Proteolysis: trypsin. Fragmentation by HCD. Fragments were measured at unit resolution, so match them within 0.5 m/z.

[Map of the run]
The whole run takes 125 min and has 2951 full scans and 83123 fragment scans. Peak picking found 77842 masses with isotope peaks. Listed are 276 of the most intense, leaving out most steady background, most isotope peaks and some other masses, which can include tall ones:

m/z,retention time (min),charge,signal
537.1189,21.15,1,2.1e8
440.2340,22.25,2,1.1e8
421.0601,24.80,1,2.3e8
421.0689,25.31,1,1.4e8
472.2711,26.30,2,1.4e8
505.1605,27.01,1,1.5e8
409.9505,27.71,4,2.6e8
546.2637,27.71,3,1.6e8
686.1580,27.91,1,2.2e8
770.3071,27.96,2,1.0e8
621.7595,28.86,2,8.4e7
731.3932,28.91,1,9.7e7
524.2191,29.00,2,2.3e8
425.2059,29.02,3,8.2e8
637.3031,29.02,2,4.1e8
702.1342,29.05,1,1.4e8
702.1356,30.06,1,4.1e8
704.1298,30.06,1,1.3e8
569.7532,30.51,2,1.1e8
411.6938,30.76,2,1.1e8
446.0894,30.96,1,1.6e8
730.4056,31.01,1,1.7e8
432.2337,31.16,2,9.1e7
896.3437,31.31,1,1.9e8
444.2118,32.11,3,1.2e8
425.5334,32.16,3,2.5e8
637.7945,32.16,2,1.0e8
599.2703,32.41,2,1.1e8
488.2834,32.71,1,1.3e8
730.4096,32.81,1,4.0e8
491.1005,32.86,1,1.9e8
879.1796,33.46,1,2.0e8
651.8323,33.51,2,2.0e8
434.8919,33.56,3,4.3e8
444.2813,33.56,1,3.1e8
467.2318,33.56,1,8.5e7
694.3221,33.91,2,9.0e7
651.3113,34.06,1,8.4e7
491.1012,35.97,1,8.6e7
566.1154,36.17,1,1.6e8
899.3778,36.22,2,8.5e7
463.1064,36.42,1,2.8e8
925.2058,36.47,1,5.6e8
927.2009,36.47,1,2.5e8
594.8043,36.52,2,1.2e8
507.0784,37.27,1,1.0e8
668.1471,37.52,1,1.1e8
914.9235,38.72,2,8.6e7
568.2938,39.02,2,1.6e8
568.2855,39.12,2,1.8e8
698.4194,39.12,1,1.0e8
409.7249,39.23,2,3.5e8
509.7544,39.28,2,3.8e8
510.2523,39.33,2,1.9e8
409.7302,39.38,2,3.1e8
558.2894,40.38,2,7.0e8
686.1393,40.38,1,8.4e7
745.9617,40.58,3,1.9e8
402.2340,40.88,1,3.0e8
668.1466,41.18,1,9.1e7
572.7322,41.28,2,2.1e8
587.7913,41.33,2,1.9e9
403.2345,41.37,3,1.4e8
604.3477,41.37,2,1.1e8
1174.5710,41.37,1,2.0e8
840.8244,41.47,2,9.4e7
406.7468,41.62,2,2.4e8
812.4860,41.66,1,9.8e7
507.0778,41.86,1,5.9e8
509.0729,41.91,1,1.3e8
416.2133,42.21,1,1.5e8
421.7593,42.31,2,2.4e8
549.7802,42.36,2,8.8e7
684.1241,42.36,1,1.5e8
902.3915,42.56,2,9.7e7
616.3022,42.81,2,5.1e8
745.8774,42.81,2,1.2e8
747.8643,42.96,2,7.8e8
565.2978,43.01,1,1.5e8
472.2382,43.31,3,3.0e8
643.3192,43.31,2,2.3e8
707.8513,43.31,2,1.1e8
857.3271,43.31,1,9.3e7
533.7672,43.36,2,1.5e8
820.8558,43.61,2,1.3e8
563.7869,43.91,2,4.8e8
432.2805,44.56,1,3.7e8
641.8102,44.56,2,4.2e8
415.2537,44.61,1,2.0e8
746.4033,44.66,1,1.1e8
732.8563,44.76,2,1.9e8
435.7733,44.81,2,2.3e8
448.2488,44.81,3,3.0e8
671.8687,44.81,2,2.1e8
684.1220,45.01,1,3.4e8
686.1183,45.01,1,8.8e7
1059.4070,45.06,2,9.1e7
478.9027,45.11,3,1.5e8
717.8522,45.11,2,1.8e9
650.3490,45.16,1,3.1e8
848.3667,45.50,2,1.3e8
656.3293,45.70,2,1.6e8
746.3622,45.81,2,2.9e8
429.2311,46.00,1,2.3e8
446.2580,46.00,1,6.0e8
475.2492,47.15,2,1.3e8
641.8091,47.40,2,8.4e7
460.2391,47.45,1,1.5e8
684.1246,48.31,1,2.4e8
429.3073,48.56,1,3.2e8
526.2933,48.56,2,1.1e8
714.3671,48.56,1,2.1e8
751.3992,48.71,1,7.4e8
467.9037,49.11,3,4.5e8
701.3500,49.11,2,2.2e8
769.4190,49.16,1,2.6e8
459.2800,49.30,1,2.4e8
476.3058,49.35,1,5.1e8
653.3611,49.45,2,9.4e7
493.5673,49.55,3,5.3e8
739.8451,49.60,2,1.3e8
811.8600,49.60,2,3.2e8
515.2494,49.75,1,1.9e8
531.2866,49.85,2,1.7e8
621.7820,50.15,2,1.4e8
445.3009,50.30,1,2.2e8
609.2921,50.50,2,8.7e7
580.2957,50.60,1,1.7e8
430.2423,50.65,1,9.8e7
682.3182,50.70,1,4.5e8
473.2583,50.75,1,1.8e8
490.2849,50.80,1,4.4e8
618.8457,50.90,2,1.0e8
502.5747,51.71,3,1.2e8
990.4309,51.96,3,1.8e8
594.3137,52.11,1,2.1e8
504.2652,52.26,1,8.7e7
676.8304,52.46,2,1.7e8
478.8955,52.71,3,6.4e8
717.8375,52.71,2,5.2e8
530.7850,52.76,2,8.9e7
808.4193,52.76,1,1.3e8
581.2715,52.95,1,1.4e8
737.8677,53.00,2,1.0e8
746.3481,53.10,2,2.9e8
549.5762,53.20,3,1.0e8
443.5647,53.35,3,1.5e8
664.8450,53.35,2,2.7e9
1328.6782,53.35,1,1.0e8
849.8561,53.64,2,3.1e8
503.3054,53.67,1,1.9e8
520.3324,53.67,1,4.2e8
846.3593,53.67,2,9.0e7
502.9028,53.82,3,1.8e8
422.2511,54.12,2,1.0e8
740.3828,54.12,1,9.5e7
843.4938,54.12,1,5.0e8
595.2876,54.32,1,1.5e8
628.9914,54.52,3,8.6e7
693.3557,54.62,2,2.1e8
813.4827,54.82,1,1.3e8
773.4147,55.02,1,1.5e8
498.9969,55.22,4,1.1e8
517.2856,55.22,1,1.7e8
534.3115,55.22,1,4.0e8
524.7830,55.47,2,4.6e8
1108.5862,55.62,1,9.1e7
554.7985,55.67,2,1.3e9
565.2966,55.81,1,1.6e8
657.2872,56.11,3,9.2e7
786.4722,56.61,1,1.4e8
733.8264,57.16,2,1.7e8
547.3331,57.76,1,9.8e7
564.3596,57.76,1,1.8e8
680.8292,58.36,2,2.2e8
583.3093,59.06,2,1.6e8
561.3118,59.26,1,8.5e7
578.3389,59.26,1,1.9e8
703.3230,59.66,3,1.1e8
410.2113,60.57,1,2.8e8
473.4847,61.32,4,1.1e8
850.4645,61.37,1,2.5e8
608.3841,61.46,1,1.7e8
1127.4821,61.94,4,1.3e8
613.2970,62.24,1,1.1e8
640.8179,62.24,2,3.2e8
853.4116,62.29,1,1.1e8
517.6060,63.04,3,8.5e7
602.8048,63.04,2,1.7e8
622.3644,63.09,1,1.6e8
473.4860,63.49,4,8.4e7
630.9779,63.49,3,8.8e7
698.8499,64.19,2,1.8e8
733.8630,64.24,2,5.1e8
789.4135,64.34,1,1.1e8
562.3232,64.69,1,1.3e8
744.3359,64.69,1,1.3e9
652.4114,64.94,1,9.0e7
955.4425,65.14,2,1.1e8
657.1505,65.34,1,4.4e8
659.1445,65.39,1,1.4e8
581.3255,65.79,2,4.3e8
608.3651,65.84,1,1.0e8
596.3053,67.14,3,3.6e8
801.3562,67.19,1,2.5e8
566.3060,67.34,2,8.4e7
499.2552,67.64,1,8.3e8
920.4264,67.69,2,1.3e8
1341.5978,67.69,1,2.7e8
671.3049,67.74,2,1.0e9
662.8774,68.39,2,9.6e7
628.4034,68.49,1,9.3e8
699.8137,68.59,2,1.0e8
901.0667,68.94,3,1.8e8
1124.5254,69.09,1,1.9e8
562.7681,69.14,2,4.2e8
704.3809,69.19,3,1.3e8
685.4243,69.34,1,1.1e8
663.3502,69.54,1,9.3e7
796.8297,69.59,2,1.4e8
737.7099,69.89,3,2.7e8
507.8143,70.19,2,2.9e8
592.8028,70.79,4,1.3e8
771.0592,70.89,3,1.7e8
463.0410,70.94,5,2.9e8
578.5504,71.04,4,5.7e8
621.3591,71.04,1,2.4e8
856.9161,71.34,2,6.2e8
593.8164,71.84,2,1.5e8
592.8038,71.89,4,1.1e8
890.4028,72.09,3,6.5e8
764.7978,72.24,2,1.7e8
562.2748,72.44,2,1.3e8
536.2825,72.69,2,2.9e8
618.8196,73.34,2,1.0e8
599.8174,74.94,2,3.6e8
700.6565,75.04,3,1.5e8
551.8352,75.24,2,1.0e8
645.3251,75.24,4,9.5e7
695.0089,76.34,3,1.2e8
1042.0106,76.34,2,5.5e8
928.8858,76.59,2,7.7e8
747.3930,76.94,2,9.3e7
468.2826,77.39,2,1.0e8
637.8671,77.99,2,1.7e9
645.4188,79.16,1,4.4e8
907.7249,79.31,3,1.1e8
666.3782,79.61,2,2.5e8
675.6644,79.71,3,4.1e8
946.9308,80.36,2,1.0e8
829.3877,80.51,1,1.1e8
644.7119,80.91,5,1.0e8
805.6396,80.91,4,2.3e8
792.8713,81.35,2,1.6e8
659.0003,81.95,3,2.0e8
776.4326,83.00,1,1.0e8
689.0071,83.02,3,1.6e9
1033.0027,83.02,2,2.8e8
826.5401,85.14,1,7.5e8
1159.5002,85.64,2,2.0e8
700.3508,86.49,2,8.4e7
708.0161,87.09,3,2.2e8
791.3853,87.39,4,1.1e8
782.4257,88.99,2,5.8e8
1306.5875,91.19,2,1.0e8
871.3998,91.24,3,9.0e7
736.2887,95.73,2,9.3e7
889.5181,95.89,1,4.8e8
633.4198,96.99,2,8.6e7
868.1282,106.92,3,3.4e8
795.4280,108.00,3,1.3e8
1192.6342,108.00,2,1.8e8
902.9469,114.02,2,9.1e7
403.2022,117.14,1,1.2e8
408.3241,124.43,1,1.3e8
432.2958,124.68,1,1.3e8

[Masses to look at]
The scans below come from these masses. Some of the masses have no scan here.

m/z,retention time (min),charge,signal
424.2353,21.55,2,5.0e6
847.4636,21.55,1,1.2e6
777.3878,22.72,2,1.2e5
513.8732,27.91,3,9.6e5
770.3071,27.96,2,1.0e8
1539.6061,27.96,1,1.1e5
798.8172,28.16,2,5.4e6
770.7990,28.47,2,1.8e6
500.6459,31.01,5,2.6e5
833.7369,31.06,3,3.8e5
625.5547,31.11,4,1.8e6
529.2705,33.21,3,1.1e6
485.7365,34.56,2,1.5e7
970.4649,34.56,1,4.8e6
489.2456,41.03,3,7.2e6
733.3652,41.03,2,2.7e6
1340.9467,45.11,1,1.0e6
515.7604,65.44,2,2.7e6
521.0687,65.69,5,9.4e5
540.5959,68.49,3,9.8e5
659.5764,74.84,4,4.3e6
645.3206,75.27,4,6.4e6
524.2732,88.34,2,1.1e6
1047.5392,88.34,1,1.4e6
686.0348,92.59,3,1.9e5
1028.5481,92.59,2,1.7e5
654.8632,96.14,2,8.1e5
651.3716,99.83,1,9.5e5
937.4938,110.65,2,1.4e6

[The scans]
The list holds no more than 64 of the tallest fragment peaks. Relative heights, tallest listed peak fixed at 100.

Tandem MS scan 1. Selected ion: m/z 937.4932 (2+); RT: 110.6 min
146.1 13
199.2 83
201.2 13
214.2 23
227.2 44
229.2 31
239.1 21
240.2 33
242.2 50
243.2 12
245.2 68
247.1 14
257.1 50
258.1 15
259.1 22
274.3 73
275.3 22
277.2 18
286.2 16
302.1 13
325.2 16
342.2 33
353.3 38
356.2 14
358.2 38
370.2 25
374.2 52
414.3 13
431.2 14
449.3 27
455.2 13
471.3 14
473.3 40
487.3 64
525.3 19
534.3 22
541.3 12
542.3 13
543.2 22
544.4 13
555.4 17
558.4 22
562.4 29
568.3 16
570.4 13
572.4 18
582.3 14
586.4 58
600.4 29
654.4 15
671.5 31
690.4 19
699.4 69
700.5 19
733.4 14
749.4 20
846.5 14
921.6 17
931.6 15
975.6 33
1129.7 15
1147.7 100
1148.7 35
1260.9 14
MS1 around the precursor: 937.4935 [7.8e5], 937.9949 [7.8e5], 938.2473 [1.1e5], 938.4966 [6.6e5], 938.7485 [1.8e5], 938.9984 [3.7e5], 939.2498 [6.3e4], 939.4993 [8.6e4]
Potential peptides:
1. ILDEEVFEGDIQQLLI [toss-up, 50%]
2. ILDEEVFEGDIQQLLL [toss-up, 50%]
Assignments, taking the likeliest candidate: b10 at 1147.7 | a2 at 199.2 | b6 at 699.4 | y2 at 245.2 | b2 at 227.2 | y3 at 358.2 | b10 M+1 at 1148.7 | b3 at 342.2 | b8 at 975.6 | a6 at 671.5 | b5 at 600.4 | b6 M+1 at 700.5 | a5 at 572.4 | b10-H2O at 1129.7 | b4 at 471.3 | b5-H2O at 582.3 | b7 at 846.5 | b11 at 1260.9

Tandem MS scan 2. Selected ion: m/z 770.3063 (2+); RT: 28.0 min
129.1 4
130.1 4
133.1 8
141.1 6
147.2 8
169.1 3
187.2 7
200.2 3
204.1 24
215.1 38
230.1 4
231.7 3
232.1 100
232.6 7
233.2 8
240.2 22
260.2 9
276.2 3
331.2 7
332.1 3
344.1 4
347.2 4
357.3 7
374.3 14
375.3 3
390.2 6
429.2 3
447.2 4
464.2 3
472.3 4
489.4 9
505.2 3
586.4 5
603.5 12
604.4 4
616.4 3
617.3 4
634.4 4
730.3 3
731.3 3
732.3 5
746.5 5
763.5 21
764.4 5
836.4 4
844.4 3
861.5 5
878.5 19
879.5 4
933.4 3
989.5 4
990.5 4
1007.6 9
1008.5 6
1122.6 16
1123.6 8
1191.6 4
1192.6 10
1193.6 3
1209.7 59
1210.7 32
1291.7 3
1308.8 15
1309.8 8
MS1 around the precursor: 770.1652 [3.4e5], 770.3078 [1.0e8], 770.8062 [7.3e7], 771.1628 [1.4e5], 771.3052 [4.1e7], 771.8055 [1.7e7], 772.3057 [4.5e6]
Potential peptides:
1. AC(cam)VSDEDC(cam)NDNLK [near certain, 99%]
Assignments: b2 at 232.1 | y10 at 1209.7 | y10 M+1 at 1210.7 | a2 at 204.1 | y6 at 763.5 | y7 at 878.5 | y9 at 1122.6 | y11 at 1308.8 | y3 at 374.3 | y5 at 603.5 | y10-NH3 at 1192.6 | y2 at 260.2 | y8 at 1007.6 | y4 at 489.4 | y9 M+1 at 1123.6 | y11 M+1 at 1309.8 | y1 at 147.2 | b3 at 331.2 | y3-NH3 at 357.3 | a4 at 390.2 | y8 M+1 at 1008.5 | y7-NH3 at 861.5 | y6 M+1 at 764.4 | y5-NH3 at 586.4 | y6-NH3 at 746.5 | y7 M+1 at 879.5 | y8-H2O at 989.5 | y4-NH3 at 472.3 | y10-H2O at 1191.6 | a6 at 634.4 | y5 M+1 at 604.4 | y10-NH3 M+1 at 1193.6 | a5 at 505.2 | y3 M+1 at 375.3 | y11-NH3 at 1291.7

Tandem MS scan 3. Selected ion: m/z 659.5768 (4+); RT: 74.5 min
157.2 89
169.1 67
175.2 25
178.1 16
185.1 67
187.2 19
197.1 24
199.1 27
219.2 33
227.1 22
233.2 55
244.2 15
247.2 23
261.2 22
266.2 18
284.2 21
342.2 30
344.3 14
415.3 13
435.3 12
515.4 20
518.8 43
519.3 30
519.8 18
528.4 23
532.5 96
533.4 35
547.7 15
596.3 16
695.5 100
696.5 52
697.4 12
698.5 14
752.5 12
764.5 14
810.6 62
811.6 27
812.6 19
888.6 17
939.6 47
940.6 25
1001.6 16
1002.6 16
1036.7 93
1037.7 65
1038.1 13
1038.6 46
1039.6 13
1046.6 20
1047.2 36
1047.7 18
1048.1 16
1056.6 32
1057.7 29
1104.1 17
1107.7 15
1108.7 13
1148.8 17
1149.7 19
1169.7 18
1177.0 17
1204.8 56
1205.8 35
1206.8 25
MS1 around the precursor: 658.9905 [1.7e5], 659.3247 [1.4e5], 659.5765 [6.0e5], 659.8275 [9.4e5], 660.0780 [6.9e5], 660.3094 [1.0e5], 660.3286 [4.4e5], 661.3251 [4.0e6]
Potential peptides:
1. SPVFLYEDH(cam)TGKPAPEDYPLFR [toss-up, 45%]
2. SPVFLYE(cam)DHTGKPAPEDYPLFR [long shot, 15%]
3. SPVFLYED(cam)HTGKPAPEDYPLFR [long shot, 10%]
4. SPVFLYEDHTGK(cam)PAPEDYPLFR [long shot, 5%]
Assignments, taking the likeliest candidate: y5 at 695.5 | y4 at 532.5 | y8 at 1036.7 | a2 or y1-H2O at 157.2 | b2 at 185.1 | y8 M+1 at 1037.7 | y6 at 810.6 | y10 at 1204.8 | y5 M+1 at 696.5 | y7 at 939.6 | y8 2+ at 518.8 | y4 M+1 at 533.4 | y10 M+1 at 1205.8 | y6 M+1 at 811.6 | y7 M+1 at 940.6 | y1 at 175.2 | b3 at 284.2 | y17 2+ at 1046.6 | b3-H2O at 266.2 | y19 2+ at 1177.0 | b20-H2O 2+ at 1148.8 | y9 at 1107.7 | y17 3+ at 698.5 | y3 at 435.3

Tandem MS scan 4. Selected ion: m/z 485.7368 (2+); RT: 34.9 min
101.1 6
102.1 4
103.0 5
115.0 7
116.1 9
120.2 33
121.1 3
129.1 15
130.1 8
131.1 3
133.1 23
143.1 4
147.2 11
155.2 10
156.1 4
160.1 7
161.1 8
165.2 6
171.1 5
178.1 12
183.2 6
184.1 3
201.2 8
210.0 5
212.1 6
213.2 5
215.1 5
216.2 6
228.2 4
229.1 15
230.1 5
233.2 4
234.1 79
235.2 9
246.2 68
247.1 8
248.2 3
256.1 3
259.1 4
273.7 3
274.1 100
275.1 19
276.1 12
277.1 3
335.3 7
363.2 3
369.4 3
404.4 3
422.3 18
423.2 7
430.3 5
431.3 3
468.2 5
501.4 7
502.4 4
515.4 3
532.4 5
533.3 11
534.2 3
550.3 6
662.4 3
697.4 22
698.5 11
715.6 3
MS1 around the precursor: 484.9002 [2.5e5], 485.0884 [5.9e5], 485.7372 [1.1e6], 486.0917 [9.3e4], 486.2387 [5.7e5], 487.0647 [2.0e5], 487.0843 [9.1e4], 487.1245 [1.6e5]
Potential peptides:
1. C(cam)LFQSTSK [near certain, 99%]
Assignments: b2 at 274.1 | y2 at 234.1 | a2 at 246.2 | immonium F at 120.2 | a1 at 133.1 | y6 at 697.4 | y4 at 422.3 | y1-H2O at 129.1 | y6 M+1 at 698.5 | y5-NH3 at 533.3 | y1 at 147.2 | y3 at 335.3 | y4 M+1 at 423.2 | y2-H2O at 216.2 | y5 at 550.3 | b2-H2O at 256.1 | y5-NH3 M+1 at 534.2

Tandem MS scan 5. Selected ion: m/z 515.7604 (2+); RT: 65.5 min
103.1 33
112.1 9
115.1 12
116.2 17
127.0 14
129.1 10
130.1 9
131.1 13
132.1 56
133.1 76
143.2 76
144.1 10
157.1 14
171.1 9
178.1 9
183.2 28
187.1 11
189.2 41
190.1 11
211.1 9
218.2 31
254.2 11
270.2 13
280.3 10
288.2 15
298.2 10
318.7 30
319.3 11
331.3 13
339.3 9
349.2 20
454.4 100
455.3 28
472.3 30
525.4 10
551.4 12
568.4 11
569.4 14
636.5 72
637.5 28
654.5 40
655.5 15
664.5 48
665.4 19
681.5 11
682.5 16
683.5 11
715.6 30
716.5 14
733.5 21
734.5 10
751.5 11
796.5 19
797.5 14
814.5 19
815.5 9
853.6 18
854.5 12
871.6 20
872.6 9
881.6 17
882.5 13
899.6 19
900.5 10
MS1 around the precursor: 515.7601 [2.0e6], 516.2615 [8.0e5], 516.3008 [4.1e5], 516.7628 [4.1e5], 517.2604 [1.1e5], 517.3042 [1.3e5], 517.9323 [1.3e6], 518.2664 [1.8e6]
Potential peptides:
1. EWRPIC(cam)GI [near certain, 99%]
Assignments: b3-H2O at 454.4 | y1 at 132.1 | b5-H2O at 664.5 | y2 at 189.2 | y6 at 715.6 | b3 at 472.3 | y3 at 349.2 | b7 at 899.6 | a6 at 814.5 | b7-H2O at 881.6 | b5 at 682.5 | a2 at 288.2 | y6 M+1 at 716.5 | b4 at 569.4 | y3-H2O at 331.3 | b4-H2O at 551.4 | b2-H2O at 298.2 | b7 M+1 at 900.5

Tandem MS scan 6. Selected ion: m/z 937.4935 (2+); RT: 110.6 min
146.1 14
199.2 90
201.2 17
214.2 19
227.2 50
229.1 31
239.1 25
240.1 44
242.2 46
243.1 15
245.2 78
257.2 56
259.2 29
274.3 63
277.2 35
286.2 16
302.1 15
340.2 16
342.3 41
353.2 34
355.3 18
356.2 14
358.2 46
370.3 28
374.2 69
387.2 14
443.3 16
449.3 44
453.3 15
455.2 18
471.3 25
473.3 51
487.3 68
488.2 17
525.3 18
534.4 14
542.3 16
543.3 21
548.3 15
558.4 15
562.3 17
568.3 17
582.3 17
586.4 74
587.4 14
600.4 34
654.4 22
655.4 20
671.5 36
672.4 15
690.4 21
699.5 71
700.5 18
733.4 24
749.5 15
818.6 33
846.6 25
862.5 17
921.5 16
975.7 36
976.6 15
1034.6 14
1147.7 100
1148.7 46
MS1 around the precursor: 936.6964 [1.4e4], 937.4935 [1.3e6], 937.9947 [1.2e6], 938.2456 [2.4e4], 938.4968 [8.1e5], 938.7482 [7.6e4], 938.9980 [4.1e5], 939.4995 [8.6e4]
Potential peptides:
1. ILDEEVFEGDIQQLLI [toss-up, 50%]
2. ILDEEVFEGDIQQLLL [toss-up, 50%]
Assignments, taking the likeliest candidate: b10 at 1147.7 | a2 at 199.2 | y2 at 245.2 | b6 at 699.5 | b2 at 227.2 | y3 at 358.2 | b10 M+1 at 1148.7 | b3 at 342.3 | b8 at 975.7 | b5 at 600.4 | a7 at 818.6 | b7 at 846.6 | b4 at 471.3 | b6 M+1 at 700.5 | b5-H2O at 582.3 | y3-H2O at 340.2 | a4 at 443.3 | b4-H2O at 453.3 | b8 M+1 at 976.6

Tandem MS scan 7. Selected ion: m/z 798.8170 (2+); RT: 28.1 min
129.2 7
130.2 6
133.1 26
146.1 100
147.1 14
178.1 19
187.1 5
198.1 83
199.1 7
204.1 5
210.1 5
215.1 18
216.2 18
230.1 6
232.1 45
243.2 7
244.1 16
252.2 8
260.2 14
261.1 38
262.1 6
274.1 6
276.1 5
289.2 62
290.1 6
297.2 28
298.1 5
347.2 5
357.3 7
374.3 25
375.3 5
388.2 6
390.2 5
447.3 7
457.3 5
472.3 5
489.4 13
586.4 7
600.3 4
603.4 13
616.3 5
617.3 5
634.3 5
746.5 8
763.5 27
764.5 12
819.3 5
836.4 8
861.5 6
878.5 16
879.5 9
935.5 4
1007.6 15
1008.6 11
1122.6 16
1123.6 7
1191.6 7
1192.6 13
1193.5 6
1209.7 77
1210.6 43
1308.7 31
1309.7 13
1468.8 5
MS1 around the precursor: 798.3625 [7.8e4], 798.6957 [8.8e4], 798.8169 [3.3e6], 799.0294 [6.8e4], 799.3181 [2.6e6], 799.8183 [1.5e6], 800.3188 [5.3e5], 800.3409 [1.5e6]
Compared with scan 2, the neutral mass is about 57.02 Da heavier. Recurring here: scan 2's y4, y5, y6, y7, y8, y9, y10 and y11. Moved by the same mass: that scan's b2 to 289.2, b3 to 388.2.
Potential peptides:
1. (cam)-AC(cam)VSDEDC(cam)NDNLK [likely, 75%]
Assignments: y10 at 1209.7 | b2 at 289.2 | y10 M+1 at 1210.6 | a2 at 261.1 | y11 at 1308.7 | y6 at 763.5 | y3 at 374.3 | y7 at 878.5 | y9 at 1122.6 | y8 at 1007.6 | y2 at 260.2 | y4 at 489.4 | y10-NH3 at 1192.6 | y5 at 603.4 | y11 M+1 at 1309.7 | y6 M+1 at 764.5 | y8 M+1 at 1008.6 | y7 M+1 at 879.5 | y6-NH3 at 746.5 | y3-NH3 at 357.3 | y10-H2O at 1191.6 | a4 at 447.3 | y9 M+1 at 1123.6 | y2-NH3 at 243.2 | y5-NH3 at 586.4 | b3 at 388.2 | y7-NH3 at 861.5 | y10-NH3 M+1 at 1193.5 | y12 at 1468.8 | y3 M+1 at 375.3 | y4-NH3 at 472.3 | b4-H2O at 457.3

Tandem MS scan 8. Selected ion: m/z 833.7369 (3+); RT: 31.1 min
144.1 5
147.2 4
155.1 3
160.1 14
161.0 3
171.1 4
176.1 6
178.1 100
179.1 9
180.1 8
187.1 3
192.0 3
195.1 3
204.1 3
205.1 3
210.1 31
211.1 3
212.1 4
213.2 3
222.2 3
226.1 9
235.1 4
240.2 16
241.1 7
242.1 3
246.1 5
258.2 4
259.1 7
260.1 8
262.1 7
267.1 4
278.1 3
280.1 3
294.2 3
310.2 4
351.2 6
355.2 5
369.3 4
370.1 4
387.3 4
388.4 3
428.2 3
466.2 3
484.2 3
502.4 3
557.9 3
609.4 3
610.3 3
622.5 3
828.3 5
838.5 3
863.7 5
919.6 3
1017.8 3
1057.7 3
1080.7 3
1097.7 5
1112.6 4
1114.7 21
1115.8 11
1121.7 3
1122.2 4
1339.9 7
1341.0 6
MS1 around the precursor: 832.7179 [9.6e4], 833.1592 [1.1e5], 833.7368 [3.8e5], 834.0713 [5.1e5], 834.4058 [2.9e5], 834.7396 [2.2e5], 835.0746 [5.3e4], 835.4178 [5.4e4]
Potential peptides:
1. EKEEEEEEKPKPGSIEENQLK [very likely, 90%]
Assignments: y10 at 1114.7 | b2-H2O at 240.2 | y10 M+1 at 1115.8 | y12 at 1339.9 | y12 M+1 at 1341.0 | y15 2+ at 863.7 | y1 at 147.2 | b3 at 387.3 | b3-H2O at 369.3 | b2 at 258.2 | y19 2+ at 1121.7 | y4 at 502.4 | y10 2+ at 557.9 | y9 at 1017.8

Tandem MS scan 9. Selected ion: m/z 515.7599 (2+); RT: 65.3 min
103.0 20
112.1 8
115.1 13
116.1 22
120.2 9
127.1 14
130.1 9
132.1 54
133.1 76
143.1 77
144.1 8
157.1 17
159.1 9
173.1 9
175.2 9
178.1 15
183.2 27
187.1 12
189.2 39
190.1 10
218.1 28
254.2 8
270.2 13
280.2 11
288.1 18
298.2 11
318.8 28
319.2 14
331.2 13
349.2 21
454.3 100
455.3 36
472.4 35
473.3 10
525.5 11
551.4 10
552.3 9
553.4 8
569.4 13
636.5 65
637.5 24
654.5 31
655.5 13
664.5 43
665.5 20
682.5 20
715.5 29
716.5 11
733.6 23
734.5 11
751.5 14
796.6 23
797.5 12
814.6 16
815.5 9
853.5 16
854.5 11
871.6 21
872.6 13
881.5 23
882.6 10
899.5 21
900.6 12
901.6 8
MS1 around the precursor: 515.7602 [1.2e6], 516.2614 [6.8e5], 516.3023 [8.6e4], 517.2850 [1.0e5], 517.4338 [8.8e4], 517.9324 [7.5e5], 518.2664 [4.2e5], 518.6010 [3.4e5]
Same precursor as scan 5 and at about the same time. The peaks in common include scan 5's b3, b4, b5, b7, y1, y2, y3 and y6.
Potential peptides:
1. EWRPIC(cam)GI [near certain, 99%]
Assignments: b3-H2O at 454.3 | y1 at 132.1 | b5-H2O at 664.5 | y2 at 189.2 | b3-H2O M+1 at 455.3 | b3 at 472.4 | y6 at 715.5 | b7-H2O at 881.5 | b7 at 899.5 | y3 at 349.2 | b5-H2O M+1 at 665.5 | b5 at 682.5 | a2 at 288.1 | b4 at 569.4 | y3-H2O at 331.2 | b7 M+1 at 900.6 | y6 M+1 at 716.5 | b2-H2O at 298.2 | b3 M+1 at 473.3 | b4-H2O at 551.4 | b7-H2O M+1 at 882.6 | immonium W at 159.1

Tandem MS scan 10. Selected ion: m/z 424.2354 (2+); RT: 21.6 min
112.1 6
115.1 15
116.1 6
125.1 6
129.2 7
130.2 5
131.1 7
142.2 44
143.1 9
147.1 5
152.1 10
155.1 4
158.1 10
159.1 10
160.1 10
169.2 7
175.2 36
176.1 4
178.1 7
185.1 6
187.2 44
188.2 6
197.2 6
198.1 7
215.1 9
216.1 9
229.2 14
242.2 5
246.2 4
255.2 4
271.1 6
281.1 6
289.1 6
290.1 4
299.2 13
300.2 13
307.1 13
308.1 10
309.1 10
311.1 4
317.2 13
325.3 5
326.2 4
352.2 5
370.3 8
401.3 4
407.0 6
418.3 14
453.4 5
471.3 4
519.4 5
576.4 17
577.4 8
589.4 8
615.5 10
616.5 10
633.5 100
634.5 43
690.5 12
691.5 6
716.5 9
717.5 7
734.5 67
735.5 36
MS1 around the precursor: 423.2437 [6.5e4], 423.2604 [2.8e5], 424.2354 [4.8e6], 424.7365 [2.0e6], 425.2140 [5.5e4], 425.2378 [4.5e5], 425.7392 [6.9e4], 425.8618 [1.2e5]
Potential peptides:
1. ITGGTTAAR [near certain, 99%]
Assignments: y7 at 633.5 | y8 at 734.5 | a2 at 187.2 | y7 M+1 at 634.5 | y1 at 175.2 | y8 M+1 at 735.5 | y6 at 576.4 | y4 at 418.3 | y2-NH3 at 229.2 | y3 at 317.2 | y3-H2O at 299.2 | y1-NH3 at 158.1 | b2 at 215.1 | y6 M+1 at 577.4 | b2-H2O at 197.2 | y5 at 519.4 | y4-NH3 at 401.3 | y2 at 246.2

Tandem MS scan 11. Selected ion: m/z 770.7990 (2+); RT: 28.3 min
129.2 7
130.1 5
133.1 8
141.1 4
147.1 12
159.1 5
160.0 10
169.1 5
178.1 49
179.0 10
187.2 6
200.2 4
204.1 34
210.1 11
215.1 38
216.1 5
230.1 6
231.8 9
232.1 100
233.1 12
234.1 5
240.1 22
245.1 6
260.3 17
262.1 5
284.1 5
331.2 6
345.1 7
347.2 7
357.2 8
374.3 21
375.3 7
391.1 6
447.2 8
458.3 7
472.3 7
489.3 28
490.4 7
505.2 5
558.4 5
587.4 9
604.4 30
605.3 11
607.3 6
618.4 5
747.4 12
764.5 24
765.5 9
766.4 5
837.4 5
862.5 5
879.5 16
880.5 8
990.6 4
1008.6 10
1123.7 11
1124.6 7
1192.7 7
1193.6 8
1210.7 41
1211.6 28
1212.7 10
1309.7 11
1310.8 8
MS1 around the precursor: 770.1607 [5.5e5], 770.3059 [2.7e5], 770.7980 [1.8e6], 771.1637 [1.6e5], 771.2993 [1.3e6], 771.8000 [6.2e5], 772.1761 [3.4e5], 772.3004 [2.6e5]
Relative to scan 2, this peptide measures about 0.99 Da heavier. Shared peaks include that scan's b2, b3, y1, y2, y3 and y4.
Potential peptides:
1. AC(cam)VSDEDC(cam)N(deam)DNLK [very likely, 85%]
2. AC(cam)VSDEDC(cam)NDN(deam)LK [long shot, 10%]
Assignments, taking the likeliest candidate: b2 at 232.1 | y10 at 1210.7 | a2 at 204.1 | y5 at 604.4 | y10 M+1 at 1211.6 | y4 at 489.3 | y6 at 764.5 | y3 at 374.3 | y2 at 260.3 | y7 at 879.5 | y1 at 147.1 | y6-NH3 at 747.4 | y5 M+1 at 605.3 | y9 at 1123.7 | y11 at 1309.7 | y8 at 1008.6 | y5-NH3 at 587.4 | y6 M+1 at 765.5 | y11 M+1 at 1310.8 | y3-NH3 at 357.2 | y7 M+1 at 880.5 | y10-NH3 at 1193.6 | y4 M+1 at 490.4 | y1-H2O at 129.2 | y9 M+1 at 1124.6 | y3 M+1 at 375.3 | y4-NH3 at 472.3 | y10-H2O at 1192.7 | b3 at 331.2 | y7-NH3 at 862.5 | y8-H2O at 990.6

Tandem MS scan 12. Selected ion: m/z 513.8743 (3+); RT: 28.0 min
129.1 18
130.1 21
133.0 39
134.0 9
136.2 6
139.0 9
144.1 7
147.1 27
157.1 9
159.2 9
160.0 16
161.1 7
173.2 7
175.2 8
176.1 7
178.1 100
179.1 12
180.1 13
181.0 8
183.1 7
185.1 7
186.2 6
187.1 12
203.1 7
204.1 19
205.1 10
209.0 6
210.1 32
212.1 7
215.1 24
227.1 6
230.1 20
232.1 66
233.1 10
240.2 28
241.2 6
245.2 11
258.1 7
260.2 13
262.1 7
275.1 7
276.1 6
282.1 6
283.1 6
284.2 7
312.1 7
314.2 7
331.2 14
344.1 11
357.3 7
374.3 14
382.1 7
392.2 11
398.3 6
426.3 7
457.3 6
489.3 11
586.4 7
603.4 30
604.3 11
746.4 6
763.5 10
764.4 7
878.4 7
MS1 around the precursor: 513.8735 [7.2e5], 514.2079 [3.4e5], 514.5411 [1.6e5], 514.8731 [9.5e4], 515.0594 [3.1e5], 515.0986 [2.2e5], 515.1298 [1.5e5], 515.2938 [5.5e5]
Same neutral mass as scan 2, at another charge and at about the same time. Recurring here: scan 2's b3, y1, y2, y3, y4, y5, y6 and y7.
Potential peptides:
1. AC(cam)VSDEDC(cam)NDNLK [near certain, 99%]
Assignments: b2 at 232.1 | b4 2+ at 210.1 | y5 at 603.4 | y1 at 147.1 | y1-NH3 at 130.1 | a2 at 204.1 | y1-H2O at 129.1 | y3 at 374.3 | b3 at 331.2 | y2 at 260.2 | y4 at 489.3 | y4 2+ at 245.2 | y5 M+1 at 604.3 | y6 at 763.5 | y7 at 878.4 | y3-NH3 at 357.3 | y6 M+1 at 764.4 | y6 2+ at 382.1

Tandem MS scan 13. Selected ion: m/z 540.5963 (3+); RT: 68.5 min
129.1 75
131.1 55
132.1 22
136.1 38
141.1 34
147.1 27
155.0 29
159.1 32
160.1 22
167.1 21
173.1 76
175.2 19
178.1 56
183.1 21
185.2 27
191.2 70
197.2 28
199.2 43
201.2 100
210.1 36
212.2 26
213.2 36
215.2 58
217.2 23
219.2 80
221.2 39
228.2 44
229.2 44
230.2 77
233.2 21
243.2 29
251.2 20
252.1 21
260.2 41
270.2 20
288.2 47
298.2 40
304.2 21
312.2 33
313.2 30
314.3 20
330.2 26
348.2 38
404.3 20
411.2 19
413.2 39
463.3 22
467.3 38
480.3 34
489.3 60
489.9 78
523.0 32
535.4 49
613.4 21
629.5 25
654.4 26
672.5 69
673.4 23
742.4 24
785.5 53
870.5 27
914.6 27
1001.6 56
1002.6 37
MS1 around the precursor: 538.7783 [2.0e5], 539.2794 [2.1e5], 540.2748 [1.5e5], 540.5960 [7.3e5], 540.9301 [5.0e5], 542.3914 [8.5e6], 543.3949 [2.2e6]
Potential peptides:
1. GTFAELSELHC(cam)DKL [near certain, 99%]
Assignments: y5 at 672.5 | y8 at 1001.6 | y6 at 785.5 | y4 at 535.4 | b3-H2O at 288.2 | y2 at 260.2 | y8 M+1 at 1002.6 | b2 at 159.1 | y7 at 914.6 | y5-H2O at 654.4 | y5 M+1 at 673.4 | y10-H2O 2+ at 613.4

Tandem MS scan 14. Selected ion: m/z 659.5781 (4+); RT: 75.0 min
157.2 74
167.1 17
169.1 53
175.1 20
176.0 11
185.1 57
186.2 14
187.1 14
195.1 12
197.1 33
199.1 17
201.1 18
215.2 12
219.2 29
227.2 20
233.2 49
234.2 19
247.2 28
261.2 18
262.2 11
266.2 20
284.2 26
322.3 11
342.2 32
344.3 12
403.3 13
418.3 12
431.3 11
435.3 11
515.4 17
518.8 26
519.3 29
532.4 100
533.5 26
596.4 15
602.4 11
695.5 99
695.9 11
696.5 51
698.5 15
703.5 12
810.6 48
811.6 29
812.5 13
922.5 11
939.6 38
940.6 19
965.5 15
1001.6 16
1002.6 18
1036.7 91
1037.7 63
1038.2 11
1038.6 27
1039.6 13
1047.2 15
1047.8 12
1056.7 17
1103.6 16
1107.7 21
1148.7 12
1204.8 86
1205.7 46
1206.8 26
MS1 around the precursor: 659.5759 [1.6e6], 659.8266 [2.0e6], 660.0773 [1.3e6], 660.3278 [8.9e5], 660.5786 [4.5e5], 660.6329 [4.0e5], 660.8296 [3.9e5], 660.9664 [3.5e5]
Potential peptides:
1. SPVFLYEDH(cam)TGKPAPEDYPLFR [toss-up, 40%]
2. SPVFLYE(cam)DHTGKPAPEDYPLFR [long shot, 20%]
3. SPVFLYED(cam)HTGKPAPEDYPLFR [long shot, 5%]
Assignments, taking the likeliest candidate: y4 at 532.4 | y5 or y12 2+ at 695.5 | y8 at 1036.7 | y10 at 1204.8 | a2 or y1-H2O at 157.2 | y8 M+1 at 1037.7 | b2 at 185.1 | y6 at 810.6 | y10 M+1 at 1205.7 | y7 at 939.6 | y6 M+1 at 811.6 | y4 M+1 at 533.5 | b3 at 284.2 | y9 at 1107.7 | y1 at 175.1 | y7 M+1 at 940.6 | y4-NH3 at 515.4 | y17 3+ at 698.5 | b20-H2O 2+ at 1148.7 | y2 at 322.3 | y7-NH3 at 922.5 | b4 at 431.3 | y3 at 435.3

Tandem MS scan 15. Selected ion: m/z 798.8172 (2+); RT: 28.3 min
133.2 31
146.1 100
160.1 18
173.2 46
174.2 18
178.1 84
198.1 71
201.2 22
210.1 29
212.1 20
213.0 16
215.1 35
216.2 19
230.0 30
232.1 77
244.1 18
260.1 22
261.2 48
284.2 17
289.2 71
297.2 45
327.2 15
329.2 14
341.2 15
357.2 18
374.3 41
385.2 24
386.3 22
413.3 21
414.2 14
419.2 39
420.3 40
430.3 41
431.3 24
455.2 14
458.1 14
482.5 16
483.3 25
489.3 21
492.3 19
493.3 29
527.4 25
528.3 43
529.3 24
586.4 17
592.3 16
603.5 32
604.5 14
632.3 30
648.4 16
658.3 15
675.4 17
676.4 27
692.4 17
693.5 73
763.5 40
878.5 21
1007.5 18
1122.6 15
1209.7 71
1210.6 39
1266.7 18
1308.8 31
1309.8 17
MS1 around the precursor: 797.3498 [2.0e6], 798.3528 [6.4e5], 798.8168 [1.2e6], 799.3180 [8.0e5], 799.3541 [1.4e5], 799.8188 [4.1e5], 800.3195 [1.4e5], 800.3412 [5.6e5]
Compared with scan 12, the neutral mass is about 57.02 Da heavier. Recurring here: scan 12's y3, y4, y5, y6 and y7. Moved by the same mass: that scan's b2 to 289.2.
Potential peptides:
1. (cam)-AC(cam)VSDEDC(cam)NDNLK [toss-up, 60%]
Assignments: b2 at 289.2 | y10 at 1209.7 | a2 at 261.2 | y3 at 374.3 | y6 at 763.5 | y10 M+1 at 1210.6 | y5 at 603.5 | y11 at 1308.8 | y4 at 489.3 | y7 at 878.5 | y8 at 1007.5 | y5-NH3 at 586.4 | y11 M+1 at 1309.8 | y9 at 1122.6 | y5 M+1 at 604.5

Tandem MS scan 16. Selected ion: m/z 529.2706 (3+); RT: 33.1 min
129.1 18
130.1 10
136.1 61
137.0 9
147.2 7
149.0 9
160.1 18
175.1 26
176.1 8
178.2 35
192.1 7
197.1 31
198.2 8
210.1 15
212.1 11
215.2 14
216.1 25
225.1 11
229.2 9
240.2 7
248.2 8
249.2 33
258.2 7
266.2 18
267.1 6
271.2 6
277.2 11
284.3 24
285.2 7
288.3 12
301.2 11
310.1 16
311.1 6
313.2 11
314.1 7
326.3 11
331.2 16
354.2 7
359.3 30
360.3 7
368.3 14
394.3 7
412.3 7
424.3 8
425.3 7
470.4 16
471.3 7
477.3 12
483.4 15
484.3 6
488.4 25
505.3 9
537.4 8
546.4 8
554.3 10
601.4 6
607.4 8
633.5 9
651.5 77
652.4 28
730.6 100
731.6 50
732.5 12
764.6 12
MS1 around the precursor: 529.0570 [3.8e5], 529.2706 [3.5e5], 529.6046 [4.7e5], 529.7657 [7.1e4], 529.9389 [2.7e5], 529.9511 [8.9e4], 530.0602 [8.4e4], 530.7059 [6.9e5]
Potential peptides:
1. LYSQDSQLPAAQHK [near certain, 99%]
Assignments: y6 at 651.5 | immonium Y at 136.1 | a2 at 249.2 | y6 M+1 at 652.4 | y2 at 284.3 | y2-H2O at 266.2 | y1-H2O at 129.1 | y4 at 483.4 | y7 at 764.6 | y6 2+ at 326.3 | b2 at 277.2 | y5 at 554.3 | y6-H2O at 633.5 | b5 at 607.4 | y5-NH3 at 537.4 | y3-H2O at 394.3 | y1 at 147.2 | y3 at 412.3 | y4 M+1 at 484.3

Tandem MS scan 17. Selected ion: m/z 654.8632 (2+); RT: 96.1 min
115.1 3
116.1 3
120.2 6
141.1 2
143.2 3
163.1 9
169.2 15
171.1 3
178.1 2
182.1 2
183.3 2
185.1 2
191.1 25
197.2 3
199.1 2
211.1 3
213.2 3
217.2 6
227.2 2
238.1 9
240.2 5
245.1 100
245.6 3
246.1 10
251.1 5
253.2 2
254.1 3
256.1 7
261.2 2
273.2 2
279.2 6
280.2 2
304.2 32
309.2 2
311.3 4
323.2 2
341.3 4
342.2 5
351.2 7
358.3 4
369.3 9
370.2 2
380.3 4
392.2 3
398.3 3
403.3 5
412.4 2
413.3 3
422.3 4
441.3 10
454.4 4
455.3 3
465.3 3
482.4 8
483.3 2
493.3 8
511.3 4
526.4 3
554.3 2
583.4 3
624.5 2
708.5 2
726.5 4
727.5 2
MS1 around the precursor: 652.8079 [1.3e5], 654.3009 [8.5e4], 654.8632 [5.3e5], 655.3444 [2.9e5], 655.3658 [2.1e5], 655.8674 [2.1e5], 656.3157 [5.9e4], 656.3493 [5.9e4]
Potential peptides:
1. AAPASILPFPVPE [near certain, 99%]
Assignments: y2 at 245.1 | y4 at 441.3 | b6-H2O at 493.3 | immonium F at 120.2 | b3 at 240.2 | b4 at 311.3 | b5-H2O at 380.3 | b6 at 511.3 | a2 at 115.1 | b5 at 398.3 | b2 at 143.2 | y2-H2O at 227.2 | b7 at 624.5

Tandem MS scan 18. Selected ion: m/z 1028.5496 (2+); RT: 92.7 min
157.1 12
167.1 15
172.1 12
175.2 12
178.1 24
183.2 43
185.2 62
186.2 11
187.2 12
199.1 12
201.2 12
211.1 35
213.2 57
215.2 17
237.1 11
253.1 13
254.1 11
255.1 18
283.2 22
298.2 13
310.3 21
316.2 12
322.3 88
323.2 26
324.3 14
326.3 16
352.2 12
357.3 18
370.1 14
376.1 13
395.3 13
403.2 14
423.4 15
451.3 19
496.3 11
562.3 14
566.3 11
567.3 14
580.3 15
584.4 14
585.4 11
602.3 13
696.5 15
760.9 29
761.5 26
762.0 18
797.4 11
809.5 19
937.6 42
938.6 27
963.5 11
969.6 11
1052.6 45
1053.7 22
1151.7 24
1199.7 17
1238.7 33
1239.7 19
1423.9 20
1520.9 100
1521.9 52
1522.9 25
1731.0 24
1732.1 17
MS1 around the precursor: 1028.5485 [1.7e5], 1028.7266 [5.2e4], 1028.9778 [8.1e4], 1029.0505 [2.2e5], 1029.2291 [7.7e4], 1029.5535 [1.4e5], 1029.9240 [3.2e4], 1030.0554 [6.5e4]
Potential peptides:
1. VILPLPGQSVDQLC(cam)VDFR [near certain, 99%]
Assignments: y13 or b14 at 1520.9 | y2 at 322.3 | a2 at 185.2 | b2 at 213.2 | y8 at 1052.6 | y7 at 937.6 | y10 at 1238.7 | y13 2+ at 760.9 | y7 M+1 at 938.6 | y15 at 1731.0 | y9 at 1151.7 | y8 M+1 at 1053.7 | y12 at 1423.9 | y6 at 809.5 | y10 M+1 at 1239.7 | y15 M+1 at 1732.1 | b3 at 326.3 | y5 at 696.5 | b4 at 423.4 | y1 at 175.2

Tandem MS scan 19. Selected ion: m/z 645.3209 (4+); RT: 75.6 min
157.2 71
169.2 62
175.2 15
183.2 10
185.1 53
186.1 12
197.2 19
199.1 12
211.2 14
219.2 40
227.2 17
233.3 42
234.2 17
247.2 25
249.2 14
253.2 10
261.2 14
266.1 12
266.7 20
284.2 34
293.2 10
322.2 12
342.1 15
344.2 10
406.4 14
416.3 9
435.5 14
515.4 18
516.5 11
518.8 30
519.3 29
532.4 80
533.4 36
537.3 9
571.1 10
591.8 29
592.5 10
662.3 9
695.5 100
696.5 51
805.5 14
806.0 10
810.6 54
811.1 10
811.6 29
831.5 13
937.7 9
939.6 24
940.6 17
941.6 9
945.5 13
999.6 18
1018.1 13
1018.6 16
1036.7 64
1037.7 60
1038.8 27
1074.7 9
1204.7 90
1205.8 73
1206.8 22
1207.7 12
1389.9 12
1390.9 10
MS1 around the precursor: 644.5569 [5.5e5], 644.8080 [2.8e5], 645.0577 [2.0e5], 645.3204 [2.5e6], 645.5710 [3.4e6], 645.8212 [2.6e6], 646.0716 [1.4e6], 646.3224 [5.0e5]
Potential peptides:
1. SPVFLYEDHTGKPAPEDYPLFR [near certain, 99%]
Assignments: y5 at 695.5 | y10 at 1204.7 | y4 at 532.4 | y10 M+1 at 1205.8 | a2 or y1-H2O at 157.2 | y8 at 1036.7 | y6 at 810.6 | b2 at 185.1 | y5 M+1 at 696.5 | y4 M+1 at 533.4 | b3 at 284.2 | y7 at 939.6 | b14 3+ or y4-NH3 at 515.4 | y7 M+1 at 940.6 | y1 at 175.2 | y3 at 435.5 | y21 3+ at 831.5 | y17 2+ at 1018.1 | y2 at 322.2 | y12 at 1389.9 | y12 M+1 at 1390.9 | y18 2+ at 1074.7

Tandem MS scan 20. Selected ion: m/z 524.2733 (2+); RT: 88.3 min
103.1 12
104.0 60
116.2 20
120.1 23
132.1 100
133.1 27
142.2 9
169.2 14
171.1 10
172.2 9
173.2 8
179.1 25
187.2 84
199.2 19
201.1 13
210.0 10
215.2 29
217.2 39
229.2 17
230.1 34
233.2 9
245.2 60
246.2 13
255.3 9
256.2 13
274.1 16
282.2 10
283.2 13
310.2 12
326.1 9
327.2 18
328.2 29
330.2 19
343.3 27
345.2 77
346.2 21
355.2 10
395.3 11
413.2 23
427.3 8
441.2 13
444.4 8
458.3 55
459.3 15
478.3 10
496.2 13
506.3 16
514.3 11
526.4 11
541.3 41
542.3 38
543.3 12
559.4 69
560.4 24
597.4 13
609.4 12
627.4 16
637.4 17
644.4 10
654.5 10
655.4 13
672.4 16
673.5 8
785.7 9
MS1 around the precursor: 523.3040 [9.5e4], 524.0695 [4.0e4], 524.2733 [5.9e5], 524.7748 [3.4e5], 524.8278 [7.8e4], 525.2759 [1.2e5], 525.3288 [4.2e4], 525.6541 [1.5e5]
Potential peptides:
1. TLDNDIMLI [near certain, 99%]
Assignments: y1 at 132.1 | a2 at 187.2 | b5 at 559.4 | y2 at 245.2 | immonium M at 104.0 | b5-H2O at 541.3 | b2 at 215.2 | b5 M+1 at 560.4 | b3 at 330.2 | b6 at 672.4 | b6 M+1 at 673.5

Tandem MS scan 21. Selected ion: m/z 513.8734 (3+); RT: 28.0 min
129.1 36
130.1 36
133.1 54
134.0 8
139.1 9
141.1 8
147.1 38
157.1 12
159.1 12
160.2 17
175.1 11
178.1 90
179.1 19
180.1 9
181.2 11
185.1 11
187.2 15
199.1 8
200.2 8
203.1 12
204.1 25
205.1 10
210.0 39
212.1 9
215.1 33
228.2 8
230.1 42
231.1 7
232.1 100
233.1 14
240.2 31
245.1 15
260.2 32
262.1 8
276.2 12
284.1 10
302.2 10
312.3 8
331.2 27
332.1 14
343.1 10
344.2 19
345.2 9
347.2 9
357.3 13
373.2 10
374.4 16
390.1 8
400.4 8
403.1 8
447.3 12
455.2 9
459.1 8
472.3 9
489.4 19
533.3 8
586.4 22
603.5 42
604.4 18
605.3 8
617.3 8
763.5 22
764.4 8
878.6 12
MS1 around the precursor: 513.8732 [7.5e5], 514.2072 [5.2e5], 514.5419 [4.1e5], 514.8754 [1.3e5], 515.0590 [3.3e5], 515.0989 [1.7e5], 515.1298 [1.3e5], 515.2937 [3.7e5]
Same neutral mass as scan 2, in a different charge state and at about the same time. Recurring here: that scan's b3, y1, y2, y3, y4, y5, y6 and y7.
Potential peptides:
1. AC(cam)VSDEDC(cam)NDNLK [near certain, 99%]
Assignments: b2 at 232.1 | y5 at 603.5 | y1 at 147.1 | y1-H2O at 129.1 | y2 at 260.2 | b3 at 331.2 | a2 at 204.1 | y6 at 763.5 | y5-NH3 at 586.4 | y4 at 489.4 | y5 M+1 at 604.4 | y3 at 374.4 | y3-NH3 at 357.3 | y7 at 878.6 | y4-NH3 at 472.3 | b5 at 533.3 | y6 M+1 at 764.4

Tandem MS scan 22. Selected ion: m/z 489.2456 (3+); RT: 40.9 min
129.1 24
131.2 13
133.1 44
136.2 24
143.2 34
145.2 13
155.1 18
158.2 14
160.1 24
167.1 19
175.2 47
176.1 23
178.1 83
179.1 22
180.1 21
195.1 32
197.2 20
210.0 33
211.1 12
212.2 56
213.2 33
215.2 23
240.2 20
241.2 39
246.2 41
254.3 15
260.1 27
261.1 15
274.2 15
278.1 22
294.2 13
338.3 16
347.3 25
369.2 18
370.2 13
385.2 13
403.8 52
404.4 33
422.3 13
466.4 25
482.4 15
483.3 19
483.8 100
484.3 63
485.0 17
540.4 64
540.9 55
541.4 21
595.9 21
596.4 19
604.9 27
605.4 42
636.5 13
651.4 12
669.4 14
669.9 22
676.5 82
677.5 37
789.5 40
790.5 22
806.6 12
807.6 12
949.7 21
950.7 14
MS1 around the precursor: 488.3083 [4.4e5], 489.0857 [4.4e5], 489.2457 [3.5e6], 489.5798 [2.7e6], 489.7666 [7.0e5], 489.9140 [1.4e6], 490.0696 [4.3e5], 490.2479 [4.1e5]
Potential peptides:
1. QEELC(cam)LARQYR [near certain, 99%]
Assignments: y7 2+ at 483.8 | y8 2+ at 540.4 | y6 2+ or y9 3+ at 403.8 | y1 at 175.2 | y9 2+ at 604.9 | y5 2+ at 347.3 | y3 at 466.4 | immonium Y at 136.2 | b2-H2O at 240.2 | b3-H2O at 369.2 | y2 at 338.3 | y10 2+ at 669.4 | y1-NH3 at 158.2 | y6 at 806.6

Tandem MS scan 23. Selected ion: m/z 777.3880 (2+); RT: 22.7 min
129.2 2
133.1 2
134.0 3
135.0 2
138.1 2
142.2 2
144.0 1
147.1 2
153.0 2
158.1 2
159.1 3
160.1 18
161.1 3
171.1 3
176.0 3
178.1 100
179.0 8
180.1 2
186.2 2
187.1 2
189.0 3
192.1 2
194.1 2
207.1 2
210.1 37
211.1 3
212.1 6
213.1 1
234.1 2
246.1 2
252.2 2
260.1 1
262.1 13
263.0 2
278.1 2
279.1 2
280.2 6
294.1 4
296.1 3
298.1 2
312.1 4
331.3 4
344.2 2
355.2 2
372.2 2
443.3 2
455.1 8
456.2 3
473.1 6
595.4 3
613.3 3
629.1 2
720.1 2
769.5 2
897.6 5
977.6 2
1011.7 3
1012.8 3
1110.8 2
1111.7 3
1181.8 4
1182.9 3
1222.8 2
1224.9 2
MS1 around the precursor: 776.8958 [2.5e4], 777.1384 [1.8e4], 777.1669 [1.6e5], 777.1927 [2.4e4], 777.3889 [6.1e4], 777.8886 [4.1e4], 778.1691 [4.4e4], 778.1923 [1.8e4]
Potential peptides:
1. GENAAVN(deam)QRPANPSK [likely, 75%]
2. GENAAVNQ(deam)RPANPSK [long shot, 5%]
Assignments, taking the likeliest candidate: y8 at 897.6 | y3 at 331.3 | y6 at 613.3 | y9 at 1012.8 | y6-H2O at 595.4 | y10 at 1111.7 | a2 at 159.1 | b2 at 187.1 | a4 at 344.2 | y7 at 769.5 | y1-H2O at 129.2 | b4-NH3 at 355.2

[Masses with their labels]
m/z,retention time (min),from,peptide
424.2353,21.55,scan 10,ITGGTTAAR
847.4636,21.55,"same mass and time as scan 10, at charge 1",ITGGTTAAR
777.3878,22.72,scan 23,GENAAVN(deam)QRPANPSK (site uncertain)
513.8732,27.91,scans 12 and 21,AC(cam)VSDEDC(cam)NDNLK
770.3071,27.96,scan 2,AC(cam)VSDEDC(cam)NDNLK
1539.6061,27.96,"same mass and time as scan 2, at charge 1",AC(cam)VSDEDC(cam)NDNLK
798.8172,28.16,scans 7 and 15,(cam)-AC(cam)VSDEDC(cam)NDNLK (uncertain)
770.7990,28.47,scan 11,AC(cam)VSDEDC(cam)N(deam)DNLK (site uncertain)
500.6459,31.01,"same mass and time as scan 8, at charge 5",EKEEEEEEKPKPGSIEENQLK
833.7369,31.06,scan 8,EKEEEEEEKPKPGSIEENQLK
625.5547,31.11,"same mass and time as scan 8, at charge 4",EKEEEEEEKPKPGSIEENQLK
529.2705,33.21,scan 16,LYSQDSQLPAAQHK
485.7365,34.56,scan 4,C(cam)LFQSTSK
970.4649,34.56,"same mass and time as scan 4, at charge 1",C(cam)LFQSTSK
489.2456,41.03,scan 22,QEELC(cam)LARQYR
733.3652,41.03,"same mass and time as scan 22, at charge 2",QEELC(cam)LARQYR
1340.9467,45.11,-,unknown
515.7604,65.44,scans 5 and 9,EWRPIC(cam)GI
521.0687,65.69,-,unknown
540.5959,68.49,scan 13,GTFAELSELHC(cam)DKL
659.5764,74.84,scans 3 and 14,SPVFLYEDH(cam)TGKPAPEDYPLFR (only a guess)
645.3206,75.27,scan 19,SPVFLYEDHTGKPAPEDYPLFR
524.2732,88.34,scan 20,TLDNDIMLI
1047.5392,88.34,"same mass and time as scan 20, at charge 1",TLDNDIMLI
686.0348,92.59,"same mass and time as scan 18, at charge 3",VILPLPGQSVDQLC(cam)VDFR
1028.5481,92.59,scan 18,VILPLPGQSVDQLC(cam)VDFR
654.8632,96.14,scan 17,AAPASILPFPVPE
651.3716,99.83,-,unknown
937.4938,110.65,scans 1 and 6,ILDEEVFEGDIQQLLI (I or L uncertain)